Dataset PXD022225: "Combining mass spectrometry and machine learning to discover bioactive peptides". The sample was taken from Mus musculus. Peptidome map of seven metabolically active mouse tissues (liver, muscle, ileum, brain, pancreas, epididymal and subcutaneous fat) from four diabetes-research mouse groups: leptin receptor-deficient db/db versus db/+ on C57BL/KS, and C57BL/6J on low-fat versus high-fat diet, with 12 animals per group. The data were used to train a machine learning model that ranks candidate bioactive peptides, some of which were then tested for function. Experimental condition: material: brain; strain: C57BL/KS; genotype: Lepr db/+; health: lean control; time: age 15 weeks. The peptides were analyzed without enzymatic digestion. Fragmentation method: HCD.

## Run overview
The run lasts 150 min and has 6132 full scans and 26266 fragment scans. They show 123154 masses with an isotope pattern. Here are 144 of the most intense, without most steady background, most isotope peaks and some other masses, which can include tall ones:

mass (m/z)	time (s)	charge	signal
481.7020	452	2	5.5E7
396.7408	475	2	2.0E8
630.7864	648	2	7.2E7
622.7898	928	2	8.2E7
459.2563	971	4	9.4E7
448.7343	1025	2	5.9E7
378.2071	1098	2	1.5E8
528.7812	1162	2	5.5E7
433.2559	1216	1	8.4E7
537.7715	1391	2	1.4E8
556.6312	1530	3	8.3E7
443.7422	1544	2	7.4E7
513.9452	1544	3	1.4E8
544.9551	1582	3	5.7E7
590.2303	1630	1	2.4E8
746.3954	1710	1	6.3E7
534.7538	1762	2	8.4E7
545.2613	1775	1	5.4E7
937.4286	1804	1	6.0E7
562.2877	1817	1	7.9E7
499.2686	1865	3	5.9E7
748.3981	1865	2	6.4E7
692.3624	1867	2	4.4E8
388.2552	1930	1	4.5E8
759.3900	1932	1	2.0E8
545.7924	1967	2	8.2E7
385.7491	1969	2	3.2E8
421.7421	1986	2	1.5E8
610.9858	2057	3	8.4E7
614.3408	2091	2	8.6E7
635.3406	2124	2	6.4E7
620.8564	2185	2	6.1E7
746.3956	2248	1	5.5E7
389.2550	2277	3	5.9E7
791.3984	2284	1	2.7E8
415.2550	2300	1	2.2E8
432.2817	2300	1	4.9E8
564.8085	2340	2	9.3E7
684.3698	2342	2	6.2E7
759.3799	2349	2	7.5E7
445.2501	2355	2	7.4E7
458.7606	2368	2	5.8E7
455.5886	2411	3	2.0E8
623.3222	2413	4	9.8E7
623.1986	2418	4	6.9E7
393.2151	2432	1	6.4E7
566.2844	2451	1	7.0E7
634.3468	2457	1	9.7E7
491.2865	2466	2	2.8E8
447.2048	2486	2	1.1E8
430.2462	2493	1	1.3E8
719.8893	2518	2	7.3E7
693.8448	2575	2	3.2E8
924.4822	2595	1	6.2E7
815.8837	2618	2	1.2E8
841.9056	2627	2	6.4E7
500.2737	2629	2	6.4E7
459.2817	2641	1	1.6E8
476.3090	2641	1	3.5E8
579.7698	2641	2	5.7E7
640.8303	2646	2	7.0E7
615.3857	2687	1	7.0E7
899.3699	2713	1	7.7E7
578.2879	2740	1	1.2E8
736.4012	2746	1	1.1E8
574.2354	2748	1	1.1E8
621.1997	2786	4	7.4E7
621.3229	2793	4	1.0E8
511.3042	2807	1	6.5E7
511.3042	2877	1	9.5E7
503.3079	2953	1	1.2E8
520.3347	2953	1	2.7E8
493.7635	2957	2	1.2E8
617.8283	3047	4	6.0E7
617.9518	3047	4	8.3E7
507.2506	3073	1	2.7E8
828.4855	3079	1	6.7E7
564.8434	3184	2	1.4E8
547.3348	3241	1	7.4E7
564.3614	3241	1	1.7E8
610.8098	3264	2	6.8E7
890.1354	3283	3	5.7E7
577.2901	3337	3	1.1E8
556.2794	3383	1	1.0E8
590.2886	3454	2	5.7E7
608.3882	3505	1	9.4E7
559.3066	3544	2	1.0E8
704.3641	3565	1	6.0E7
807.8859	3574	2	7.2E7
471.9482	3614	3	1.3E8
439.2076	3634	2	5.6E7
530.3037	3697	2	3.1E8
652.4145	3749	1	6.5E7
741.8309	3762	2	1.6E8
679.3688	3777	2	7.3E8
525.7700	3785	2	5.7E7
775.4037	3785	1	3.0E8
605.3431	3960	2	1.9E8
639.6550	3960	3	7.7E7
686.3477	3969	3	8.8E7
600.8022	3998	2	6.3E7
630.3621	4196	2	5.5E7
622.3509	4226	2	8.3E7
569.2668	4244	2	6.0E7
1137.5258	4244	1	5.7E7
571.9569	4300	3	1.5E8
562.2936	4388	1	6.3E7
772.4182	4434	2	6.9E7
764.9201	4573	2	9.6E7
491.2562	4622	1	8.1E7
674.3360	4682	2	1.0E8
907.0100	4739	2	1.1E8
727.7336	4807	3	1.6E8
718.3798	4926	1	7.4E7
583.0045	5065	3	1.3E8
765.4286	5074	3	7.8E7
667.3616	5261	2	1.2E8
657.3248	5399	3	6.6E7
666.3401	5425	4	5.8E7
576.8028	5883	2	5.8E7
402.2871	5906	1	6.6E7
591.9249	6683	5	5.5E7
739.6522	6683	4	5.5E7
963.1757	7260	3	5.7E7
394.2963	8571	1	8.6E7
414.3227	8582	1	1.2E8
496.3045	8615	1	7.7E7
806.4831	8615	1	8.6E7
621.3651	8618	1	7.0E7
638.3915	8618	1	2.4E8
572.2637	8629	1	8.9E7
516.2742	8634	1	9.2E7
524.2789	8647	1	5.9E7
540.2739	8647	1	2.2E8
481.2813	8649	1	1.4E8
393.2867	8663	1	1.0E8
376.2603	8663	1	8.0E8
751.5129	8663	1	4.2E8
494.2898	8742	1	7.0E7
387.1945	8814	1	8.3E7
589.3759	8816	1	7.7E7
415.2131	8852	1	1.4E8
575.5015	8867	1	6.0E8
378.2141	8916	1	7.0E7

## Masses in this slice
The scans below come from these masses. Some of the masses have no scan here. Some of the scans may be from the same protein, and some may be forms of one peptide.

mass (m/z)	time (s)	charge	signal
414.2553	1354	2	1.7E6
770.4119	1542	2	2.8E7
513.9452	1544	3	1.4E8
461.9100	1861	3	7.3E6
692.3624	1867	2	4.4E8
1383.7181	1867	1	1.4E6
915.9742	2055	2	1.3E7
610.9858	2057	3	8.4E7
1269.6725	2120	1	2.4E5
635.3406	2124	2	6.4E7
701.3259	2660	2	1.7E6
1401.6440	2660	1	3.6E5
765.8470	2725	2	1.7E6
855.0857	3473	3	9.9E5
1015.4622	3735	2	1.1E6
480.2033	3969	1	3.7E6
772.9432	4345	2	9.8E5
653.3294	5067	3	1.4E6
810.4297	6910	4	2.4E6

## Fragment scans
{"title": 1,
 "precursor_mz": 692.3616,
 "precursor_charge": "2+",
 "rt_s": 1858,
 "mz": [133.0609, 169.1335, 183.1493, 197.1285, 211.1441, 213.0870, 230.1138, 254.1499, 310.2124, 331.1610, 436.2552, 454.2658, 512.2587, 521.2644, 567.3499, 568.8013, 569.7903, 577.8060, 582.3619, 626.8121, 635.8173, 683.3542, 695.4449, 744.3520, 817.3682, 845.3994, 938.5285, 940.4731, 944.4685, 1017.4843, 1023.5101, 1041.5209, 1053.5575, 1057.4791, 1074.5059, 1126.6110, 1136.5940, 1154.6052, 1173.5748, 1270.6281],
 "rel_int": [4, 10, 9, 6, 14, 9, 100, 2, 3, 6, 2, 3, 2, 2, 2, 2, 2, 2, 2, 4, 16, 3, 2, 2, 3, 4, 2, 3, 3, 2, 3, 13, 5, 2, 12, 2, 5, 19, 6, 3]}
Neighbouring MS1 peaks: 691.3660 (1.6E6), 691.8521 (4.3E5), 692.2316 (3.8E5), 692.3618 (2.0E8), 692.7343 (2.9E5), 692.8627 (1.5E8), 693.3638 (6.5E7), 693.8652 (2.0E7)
Peak labels: {"y(1)": 133.0609, "y(2)": 230.1138, "y(3)": 331.1610, "y(7)": 817.3682, "y(9)": 1017.4843, "y(10)": 1074.5059, "y(11)": 1173.5748, "y(12)": 1270.6281, "y(12)++": 635.8173, "b(2)": 211.1441, "b(3)": 310.2124, "b(5)": 454.2658, "b(6)": 567.3499, "b(7)": 695.4449, "b(9)": 938.5285, "b(10)": 1053.5575, "b(11)": 1154.6052, "b(11)++": 577.8060, "y(2)-NH3": 213.0870, "y(10)-NH3": 1057.4791, "y(12)-H2O++": 626.8121, "b(5)-H2O": 436.2552, "b(11)-H2O": 1136.5940, "b(11)-H2O++": 568.8013, "a(2)": 183.1493, "a(11)": 1126.6110, "precursor-H2O++": 683.3542, "int(PV-CO)": 169.1335, "int(PV)": 197.1285, "int(PVG)": 254.1499, "int(PVGSLK)": 582.3619}
Putative peptide: IPVGSLKNEDTPN [99%]

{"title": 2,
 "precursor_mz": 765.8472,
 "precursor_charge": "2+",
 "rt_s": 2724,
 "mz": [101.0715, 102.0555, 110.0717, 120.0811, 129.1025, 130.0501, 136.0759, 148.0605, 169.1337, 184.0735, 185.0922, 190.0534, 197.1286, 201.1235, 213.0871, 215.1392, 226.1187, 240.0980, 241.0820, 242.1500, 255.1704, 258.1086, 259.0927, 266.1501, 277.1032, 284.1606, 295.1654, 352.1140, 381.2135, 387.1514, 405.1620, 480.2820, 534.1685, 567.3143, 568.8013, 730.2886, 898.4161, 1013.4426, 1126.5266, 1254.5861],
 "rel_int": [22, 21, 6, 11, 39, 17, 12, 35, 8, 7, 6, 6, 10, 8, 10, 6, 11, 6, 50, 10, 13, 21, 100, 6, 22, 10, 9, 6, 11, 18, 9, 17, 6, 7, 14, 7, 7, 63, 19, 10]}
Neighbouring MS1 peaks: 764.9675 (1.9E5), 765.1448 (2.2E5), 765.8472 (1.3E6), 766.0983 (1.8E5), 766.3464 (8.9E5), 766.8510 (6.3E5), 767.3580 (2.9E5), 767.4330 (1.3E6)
Peak labels: {"y(1)": 148.0605, "y(2)": 277.1032, "y(3)": 405.1620, "b(2)": 197.1286, "b(3)": 284.1606, "b(4)": 381.2135, "b(5)": 480.2820, "b(6)": 567.3143, "b(9)": 898.4161, "b(10)": 1013.4426, "b(11)": 1126.5266, "b(12)": 1254.5861, "y(1)-H2O": 130.0501, "y(2)-H2O": 259.0927, "y(3)-H2O": 387.1514, "y(6)-H2O": 730.2886, "b(3)-H2O": 266.1501, "a(2)": 169.1337, "int(PS)": 185.0922, "int(QE-H2O)": 240.0980, "int(LQ)": 242.1500, "int(QE)": 258.1086, "Imm-Q": 101.0715, "Imm-E": 102.0555}
Putative peptide: VPSPVSSEDDLQEE [99%]

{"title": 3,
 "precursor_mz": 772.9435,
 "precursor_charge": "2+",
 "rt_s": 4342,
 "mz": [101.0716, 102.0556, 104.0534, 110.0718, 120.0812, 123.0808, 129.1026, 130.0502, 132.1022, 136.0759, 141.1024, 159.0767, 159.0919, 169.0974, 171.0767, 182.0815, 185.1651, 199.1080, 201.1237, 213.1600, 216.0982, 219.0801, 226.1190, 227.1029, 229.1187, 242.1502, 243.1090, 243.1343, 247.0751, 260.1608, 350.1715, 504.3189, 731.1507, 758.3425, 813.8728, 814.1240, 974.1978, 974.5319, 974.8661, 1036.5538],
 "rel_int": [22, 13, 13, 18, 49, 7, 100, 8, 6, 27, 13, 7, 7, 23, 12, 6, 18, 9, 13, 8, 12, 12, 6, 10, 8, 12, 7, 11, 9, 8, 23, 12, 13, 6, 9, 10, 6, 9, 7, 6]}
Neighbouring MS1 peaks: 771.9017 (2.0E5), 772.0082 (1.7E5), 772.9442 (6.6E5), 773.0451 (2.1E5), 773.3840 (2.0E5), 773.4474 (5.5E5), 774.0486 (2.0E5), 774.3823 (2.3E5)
Peak labels: {"y(1)": 132.1022, "y(2)": 260.1608, "b(2)": 213.1600, "b(4)": 504.3189, "y(2)-H2O": 242.1502, "y(2)-NH3": 243.1343, "a(2)": 185.1651, "Imm-Q": 101.0716, "Imm-E": 102.0556, "Imm-Y": 136.0759}
Putative peptide: LVKYPELLNTNQL [90%]

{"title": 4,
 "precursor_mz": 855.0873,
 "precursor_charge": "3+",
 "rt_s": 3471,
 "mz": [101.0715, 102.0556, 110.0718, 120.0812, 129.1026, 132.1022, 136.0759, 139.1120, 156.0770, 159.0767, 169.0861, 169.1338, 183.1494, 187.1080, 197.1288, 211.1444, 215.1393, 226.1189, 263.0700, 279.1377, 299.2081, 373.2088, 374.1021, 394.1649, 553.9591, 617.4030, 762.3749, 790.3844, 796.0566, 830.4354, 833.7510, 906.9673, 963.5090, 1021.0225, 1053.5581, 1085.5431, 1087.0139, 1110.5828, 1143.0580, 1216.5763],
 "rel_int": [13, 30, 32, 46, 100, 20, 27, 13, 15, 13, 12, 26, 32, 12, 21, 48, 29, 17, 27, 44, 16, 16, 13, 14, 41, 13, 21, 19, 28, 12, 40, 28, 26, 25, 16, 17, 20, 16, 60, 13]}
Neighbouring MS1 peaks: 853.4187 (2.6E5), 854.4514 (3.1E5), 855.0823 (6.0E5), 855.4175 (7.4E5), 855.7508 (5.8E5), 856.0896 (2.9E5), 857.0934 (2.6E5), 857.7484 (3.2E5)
Peak labels: {"y(1)": 132.1022, "y(2)": 279.1377, "y(3)": 394.1649, "b(2)": 211.1444, "b(10)": 1053.5581, "b(16)++": 906.9673, "b(17)++": 963.5090, "b(18)++": 1021.0225, "b(19)++": 1085.5431, "b(20)++": 1143.0580, "b(21)++": 1216.5763, "y(2)-CH4SO": 215.1393, "a(2)": 183.1494, "precursor-CH4SO+++": 833.7510, "Imm-Q": 101.0715, "Imm-E": 102.0556, "Imm-Y": 136.0759}
Putative peptide: IPVGSLKNEDTPNRQYLDEDM[+15.9949]L [90%]

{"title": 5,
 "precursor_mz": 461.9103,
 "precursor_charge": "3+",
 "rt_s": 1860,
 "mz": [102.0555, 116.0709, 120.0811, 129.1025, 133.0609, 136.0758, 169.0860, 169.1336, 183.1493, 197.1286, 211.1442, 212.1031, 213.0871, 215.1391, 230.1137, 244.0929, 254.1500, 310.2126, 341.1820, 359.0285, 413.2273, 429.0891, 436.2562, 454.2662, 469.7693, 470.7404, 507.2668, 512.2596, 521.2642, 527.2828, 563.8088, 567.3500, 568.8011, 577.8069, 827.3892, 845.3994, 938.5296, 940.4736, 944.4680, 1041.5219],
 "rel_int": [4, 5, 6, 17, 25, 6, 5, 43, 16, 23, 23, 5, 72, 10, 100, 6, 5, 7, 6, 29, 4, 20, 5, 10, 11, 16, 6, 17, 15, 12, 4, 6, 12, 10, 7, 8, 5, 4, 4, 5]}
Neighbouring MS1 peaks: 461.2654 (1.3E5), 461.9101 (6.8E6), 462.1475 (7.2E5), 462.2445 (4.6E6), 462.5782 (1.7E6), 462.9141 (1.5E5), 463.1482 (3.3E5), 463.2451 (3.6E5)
The same neutral mass as scan 1, in a different charge state and at about the same time. The peaks in common include that scan's b(2), b(3), b(5), b(6), b(9), b(11)++, y(1) and y(2).
Peak labels: {"y(1)": 133.0609, "y(2)": 230.1137, "b(2)": 211.1442, "b(3)": 310.2126, "b(5)": 454.2662, "b(6)": 567.3500, "b(9)": 938.5296, "b(9)++": 469.7693, "b(10)++": 527.2828, "b(11)++": 577.8069, "y(2)-H2O": 212.1031, "y(2)-NH3": 213.0871, "b(5)-H2O": 436.2562, "b(11)-H2O++": 568.8011, "a(2)": 183.1493, "int(PV-CO)": 169.1336, "int(PV)": 197.1286, "int(NE)": 244.0929, "int(PVG)": 254.1500, "int(PVGS)": 341.1820, "Imm-E": 102.0555}
Putative peptide: IPVGSLKNEDTPN [99%]

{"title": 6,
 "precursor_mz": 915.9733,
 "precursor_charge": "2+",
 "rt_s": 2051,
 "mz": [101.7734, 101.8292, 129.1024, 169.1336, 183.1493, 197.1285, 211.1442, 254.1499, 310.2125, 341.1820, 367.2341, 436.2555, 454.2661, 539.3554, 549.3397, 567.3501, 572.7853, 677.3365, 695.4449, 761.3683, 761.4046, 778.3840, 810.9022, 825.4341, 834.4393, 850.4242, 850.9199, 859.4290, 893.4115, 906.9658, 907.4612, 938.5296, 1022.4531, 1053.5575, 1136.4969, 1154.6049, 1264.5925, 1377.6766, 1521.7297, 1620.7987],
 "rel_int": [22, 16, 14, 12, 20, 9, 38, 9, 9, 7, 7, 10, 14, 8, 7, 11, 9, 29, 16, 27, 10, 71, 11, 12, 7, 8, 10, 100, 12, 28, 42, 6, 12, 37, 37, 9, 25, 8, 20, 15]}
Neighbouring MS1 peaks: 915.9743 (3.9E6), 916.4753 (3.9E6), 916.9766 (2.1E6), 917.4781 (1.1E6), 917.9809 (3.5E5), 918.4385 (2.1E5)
Compared with scan 5, this peptide measures about 447.22 Da heavier. The peaks in common include scan 5's b(2), b(3), b(5), b(6) and b(9). Shifted by that mass: that scan's y(2) to 677.3365 (y(5) here).
Peak labels: {"y(5)": 677.3365, "y(6)": 778.3840, "y(7)": 893.4115, "y(8)": 1022.4531, "y(9)": 1136.4969, "y(10)": 1264.5925, "y(11)": 1377.6766, "y(13)": 1521.7297, "y(13)++": 761.3683, "y(14)": 1620.7987, "y(14)++": 810.9022, "y(15)++": 859.4290, "b(2)": 211.1442, "b(3)": 310.2125, "b(4)": 367.2341, "b(5)": 454.2661, "b(6)": 567.3501, "b(7)": 695.4449, "b(9)": 938.5296, "b(10)": 1053.5575, "b(11)": 1154.6049, "b(14)++": 761.4046, "b(15)++": 825.4341, "y(15)-H2O++": 850.4242, "y(15)-NH3++": 850.9199, "b(5)-H2O": 436.2555, "b(6)-H2O": 549.3397, "a(2)": 183.1493, "a(6)": 539.3554, "precursor-H2O++": 906.9658, "precursor-NH3++": 907.4612, "int(PV-CO)": 169.1336, "int(PV)": 197.1285, "int(PVG)": 254.1499, "int(PVGS)": 341.1820}
Putative peptide: IPVGSLKNEDTPNRQY [99%]

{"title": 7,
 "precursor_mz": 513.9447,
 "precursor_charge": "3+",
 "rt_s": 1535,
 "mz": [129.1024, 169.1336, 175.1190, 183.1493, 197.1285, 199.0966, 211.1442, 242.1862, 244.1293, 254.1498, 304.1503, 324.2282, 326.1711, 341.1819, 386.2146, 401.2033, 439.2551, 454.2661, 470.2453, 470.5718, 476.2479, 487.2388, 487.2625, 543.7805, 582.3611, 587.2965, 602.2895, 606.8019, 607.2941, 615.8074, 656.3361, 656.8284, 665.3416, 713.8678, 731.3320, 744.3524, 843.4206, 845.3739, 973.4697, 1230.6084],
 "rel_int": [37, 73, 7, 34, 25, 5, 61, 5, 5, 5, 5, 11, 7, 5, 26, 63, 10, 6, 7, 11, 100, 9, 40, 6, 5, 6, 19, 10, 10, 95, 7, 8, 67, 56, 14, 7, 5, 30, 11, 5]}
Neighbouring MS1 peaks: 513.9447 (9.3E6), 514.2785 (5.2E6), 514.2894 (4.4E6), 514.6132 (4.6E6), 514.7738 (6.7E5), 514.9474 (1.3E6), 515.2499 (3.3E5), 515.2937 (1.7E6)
Compared with scan 5, the neutral mass is about 156.10 Da heavier. Recurring here: scan 5's b(2) and b(5). Moved by the same mass: that scan's y(2) to 386.2146 (y(3) here).
Peak labels: {"y(1)": 175.1190, "y(3)": 386.2146, "y(4)": 487.2625, "y(5)": 602.2895, "y(6)": 731.3320, "y(7)": 845.3739, "y(8)": 973.4697, "y(8)++": 487.2388, "y(9)++": 543.7805, "y(10)++": 587.2965, "y(11)": 1230.6084, "y(11)++": 615.8074, "y(12)++": 665.3416, "y(13)++": 713.8678, "y(13)+++": 476.2479, "b(2)": 211.1442, "b(5)": 454.2661, "y(11)-H2O++": 606.8019, "y(11)-NH3++": 607.2941, "y(12)-H2O++": 656.3361, "y(12)-NH3++": 656.8284, "a(2)": 183.1493, "int(PV-CO)": 169.1336, "int(PV)": 197.1285, "int(LK)": 242.1862, "int(VGS)": 244.1293, "int(PVG)": 254.1498, "int(PVGS)": 341.1819, "int(PVGSLK)": 582.3611}
Putative peptide: IPVGSLKNEDTPNR [99%]

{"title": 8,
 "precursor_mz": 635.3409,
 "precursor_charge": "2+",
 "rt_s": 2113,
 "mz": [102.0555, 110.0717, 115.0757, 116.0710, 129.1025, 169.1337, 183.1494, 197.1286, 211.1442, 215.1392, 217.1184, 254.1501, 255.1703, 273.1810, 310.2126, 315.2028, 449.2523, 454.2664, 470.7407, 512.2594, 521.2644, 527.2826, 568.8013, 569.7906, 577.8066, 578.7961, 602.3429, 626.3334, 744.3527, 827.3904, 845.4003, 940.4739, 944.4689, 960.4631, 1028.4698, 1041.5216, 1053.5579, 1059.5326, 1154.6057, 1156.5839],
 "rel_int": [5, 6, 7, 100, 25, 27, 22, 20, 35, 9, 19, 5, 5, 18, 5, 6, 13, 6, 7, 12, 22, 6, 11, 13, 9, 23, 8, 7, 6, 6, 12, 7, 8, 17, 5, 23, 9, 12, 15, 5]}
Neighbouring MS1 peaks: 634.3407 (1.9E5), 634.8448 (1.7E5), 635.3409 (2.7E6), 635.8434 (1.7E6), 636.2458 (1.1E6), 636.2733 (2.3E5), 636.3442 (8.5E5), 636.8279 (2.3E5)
Relative to scan 1, the neutral mass is about 114.04 Da lighter. The peaks in common include scan 1's b(2), b(3), b(5), b(10), b(11) and b(11)++. Moved by the same mass: scan 1's y(2) to 116.0710 (y(1) here), y(3) to 217.1184 (y(2) here), y(10) to 960.4631 (y(9) here), y(11) to 1059.5326 (y(10) here), y(12) to 1156.5839 (y(11) here).
Peak labels: {"y(1)": 116.0710, "y(2)": 217.1184, "y(9)": 960.4631, "y(10)": 1059.5326, "y(11)": 1156.5839, "y(11)++": 578.7961, "b(2)": 211.1442, "b(3)": 310.2126, "b(5)": 454.2664, "b(10)": 1053.5579, "b(10)++": 527.2826, "b(11)": 1154.6057, "b(11)++": 577.8066, "y(10)-H2O": 1041.5216, "y(10)-H2O++": 521.2644, "y(11)-H2O++": 569.7906, "b(11)-H2O++": 568.8013, "a(2)": 183.1494, "precursor-H2O++": 626.3334, "int(PV-CO)": 169.1337, "int(PV)": 197.1286, "int(PVG)": 254.1501, "Imm-E": 102.0555}
Putative peptide: IPVGSLKNEDTP [99%]

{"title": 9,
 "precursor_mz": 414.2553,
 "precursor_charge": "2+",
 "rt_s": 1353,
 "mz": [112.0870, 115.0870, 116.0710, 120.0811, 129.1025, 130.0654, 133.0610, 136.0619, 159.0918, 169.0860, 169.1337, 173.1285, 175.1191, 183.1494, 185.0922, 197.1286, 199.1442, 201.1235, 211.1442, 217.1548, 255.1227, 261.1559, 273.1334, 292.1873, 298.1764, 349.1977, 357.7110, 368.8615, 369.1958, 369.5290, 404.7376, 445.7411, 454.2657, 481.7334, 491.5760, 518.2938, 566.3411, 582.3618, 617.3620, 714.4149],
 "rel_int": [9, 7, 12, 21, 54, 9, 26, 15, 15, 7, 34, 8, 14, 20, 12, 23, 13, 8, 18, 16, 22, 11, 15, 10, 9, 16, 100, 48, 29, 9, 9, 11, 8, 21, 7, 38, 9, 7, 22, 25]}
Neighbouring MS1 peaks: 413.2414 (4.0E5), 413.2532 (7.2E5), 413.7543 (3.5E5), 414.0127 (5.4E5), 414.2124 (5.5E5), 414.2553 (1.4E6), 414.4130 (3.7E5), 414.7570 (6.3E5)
Compared with scan 8, this peptide measures about 442.17 Da lighter. The peaks in common include scan 8's b(2) and b(5). Shifted by that mass, divided by the ion's charge: scan 8's y(9) to 518.2938 (y(5) here), y(10) to 617.3620 (y(6) here), y(11) to 714.4149 (y(7) here), y(11)++ to 357.7110 (y(7)++ here).
Peak labels: {"y(1)": 133.0610, "y(2)": 261.1559, "y(5)": 518.2938, "y(6)": 617.3620, "y(7)": 714.4149, "y(7)++": 357.7110, "b(2)": 211.1442, "b(5)": 454.2657, "y(7)-NH3++": 349.1977, "a(2)": 183.1494, "int(PVGSLK)": 582.3618}
Putative peptide: IPVGSLKN [95%]

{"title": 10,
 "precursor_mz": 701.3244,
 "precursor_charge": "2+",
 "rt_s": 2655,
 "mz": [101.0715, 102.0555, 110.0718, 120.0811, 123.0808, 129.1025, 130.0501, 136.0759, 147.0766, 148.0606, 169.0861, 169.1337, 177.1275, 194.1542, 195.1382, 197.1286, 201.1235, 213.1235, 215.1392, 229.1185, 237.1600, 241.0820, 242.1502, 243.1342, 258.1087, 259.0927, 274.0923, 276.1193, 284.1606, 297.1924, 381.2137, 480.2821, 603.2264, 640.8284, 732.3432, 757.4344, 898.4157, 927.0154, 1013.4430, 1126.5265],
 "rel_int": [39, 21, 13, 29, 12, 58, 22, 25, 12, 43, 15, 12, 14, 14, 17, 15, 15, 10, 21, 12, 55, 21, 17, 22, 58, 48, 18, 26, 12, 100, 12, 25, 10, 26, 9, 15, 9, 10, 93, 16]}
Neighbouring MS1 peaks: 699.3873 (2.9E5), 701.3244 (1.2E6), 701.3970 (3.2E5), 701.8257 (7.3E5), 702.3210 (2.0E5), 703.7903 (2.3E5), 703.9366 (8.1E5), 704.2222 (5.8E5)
Against scan 2, the neutral mass is about 129.05 Da lighter. The peaks in common include that scan's b(2), b(3), b(4), b(5), b(9), b(10), b(11) and y(1). Moved by the same mass: scan 2's y(3) to 276.1193 (y(2) here).
Peak labels: {"y(1)": 148.0606, "y(2)": 276.1193, "b(2)": 197.1286, "b(3)": 284.1606, "b(4)": 381.2137, "b(5)": 480.2821, "b(9)": 898.4157, "b(10)": 1013.4430, "b(11)": 1126.5265, "y(1)-H2O": 130.0501, "y(2)-H2O": 258.1087, "y(2)-NH3": 259.0927, "a(2)": 169.1337, "Imm-Q": 101.0715, "Imm-E": 102.0555}
Putative peptide: VPSPVSSEDDLQE [99%]

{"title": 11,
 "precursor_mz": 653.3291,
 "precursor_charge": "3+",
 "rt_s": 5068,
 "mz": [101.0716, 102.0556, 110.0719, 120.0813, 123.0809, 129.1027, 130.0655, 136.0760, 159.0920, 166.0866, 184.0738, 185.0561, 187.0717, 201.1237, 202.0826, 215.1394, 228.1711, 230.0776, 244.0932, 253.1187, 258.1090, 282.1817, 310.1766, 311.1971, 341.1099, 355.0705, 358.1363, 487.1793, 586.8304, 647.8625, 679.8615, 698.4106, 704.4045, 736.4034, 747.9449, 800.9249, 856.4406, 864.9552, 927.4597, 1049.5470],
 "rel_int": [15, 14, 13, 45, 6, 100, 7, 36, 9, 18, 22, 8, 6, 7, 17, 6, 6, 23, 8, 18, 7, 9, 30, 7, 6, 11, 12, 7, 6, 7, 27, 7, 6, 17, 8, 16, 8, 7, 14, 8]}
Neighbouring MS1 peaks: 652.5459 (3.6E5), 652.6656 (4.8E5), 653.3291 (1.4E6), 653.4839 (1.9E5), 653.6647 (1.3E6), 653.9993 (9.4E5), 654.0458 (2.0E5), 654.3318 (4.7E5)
Peak labels: {"y(2)": 310.1766, "y(9)++": 586.8304, "y(11)++": 679.8615, "y(12)++": 736.4034, "y(13)++": 800.9249, "y(14)++": 864.9552, "b(2)": 230.0776, "b(3)": 358.1363, "b(4)": 487.1793, "y(11)-CH4SO++": 647.8625, "y(12)-CH4SO++": 704.4045, "y(14)-NH3++": 856.4406, "b(3)-NH3": 341.1099, "a(2)": 202.0826, "Imm-Q": 101.0716, "Imm-E": 102.0556, "Imm-Y": 136.0760}
Putative peptide: NDQELGEYLARM[+15.9949]LVKY [90%]

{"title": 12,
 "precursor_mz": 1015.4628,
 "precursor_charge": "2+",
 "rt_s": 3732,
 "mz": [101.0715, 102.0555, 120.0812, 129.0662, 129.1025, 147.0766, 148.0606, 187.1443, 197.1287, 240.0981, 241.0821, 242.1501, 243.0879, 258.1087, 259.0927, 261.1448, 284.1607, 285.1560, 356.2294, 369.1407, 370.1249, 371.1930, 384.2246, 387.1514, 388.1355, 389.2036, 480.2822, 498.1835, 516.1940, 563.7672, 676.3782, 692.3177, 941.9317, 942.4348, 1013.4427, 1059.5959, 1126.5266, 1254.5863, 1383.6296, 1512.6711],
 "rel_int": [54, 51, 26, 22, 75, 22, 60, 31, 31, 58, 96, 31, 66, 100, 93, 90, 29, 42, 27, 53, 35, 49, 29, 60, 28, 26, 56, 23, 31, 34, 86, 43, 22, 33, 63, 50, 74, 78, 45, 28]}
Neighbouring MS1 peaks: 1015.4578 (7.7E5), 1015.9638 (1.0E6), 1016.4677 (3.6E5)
Against scan 2, this peptide measures about 499.23 Da heavier. Recurring here: that scan's b(2), b(3), b(5), b(10), b(11), b(12) and y(1).
Peak labels: {"y(1)": 148.0606, "y(2)": 261.1448, "y(3)": 389.2036, "b(2)": 197.1287, "b(3)": 284.1607, "b(5)": 480.2822, "b(10)": 1013.4427, "b(11)": 1126.5266, "b(12)": 1254.5863, "b(13)": 1383.6296, "b(14)": 1512.6711, "y(3)-H2O": 371.1930, "int(QEE-H2O)": 369.1407, "int(EEE-H2O)": 370.1249, "int(QEE)": 387.1514, "int(EEE)": 388.1355, "int(QEEE)": 516.1940, "Imm-Q": 101.0715, "Imm-E": 102.0555}
Putative peptide: VPSPVSSEDDLQEEEQLE [98%]

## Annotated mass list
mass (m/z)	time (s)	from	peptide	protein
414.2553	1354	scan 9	IPVGSLKN	Scg2
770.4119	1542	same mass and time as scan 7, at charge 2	IPVGSLKNEDTPNR	Scg2
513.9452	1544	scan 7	IPVGSLKNEDTPNR	Scg2
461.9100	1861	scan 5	IPVGSLKNEDTPN	Scg2
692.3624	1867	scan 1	IPVGSLKNEDTPN	Scg2
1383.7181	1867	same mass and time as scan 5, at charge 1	IPVGSLKNEDTPN	Scg2
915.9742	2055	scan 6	IPVGSLKNEDTPNRQY	Scg2
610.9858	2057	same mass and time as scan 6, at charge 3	IPVGSLKNEDTPNRQY	Scg2
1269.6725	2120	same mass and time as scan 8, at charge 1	IPVGSLKNEDTP	Scg2
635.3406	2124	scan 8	IPVGSLKNEDTP	Scg2
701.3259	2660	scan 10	VPSPVSSEDDLQE	Scg2
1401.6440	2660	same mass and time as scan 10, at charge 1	VPSPVSSEDDLQE	Scg2
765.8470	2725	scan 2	VPSPVSSEDDLQEE	Scg2
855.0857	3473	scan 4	IPVGSLKNEDTPNRQYLDEDM[+15.9949]L	Scg2
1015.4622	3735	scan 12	VPSPVSSEDDLQEEEQLE	Scg2
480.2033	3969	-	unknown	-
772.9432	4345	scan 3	LVKYPELLNTNQL	Scg2
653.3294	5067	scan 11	NDQELGEYLARM[+15.9949]LVKY	Scg2
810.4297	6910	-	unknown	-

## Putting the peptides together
- Scans 1, 2, 3, 4, 5, 6, 7, 8, 9, 10, 11 and 12: 11 peptides of Secretogranin-2 (Scg2, Q03517). These scans cover residues 500-524, 527-544 and 569-590 of its 617 residues.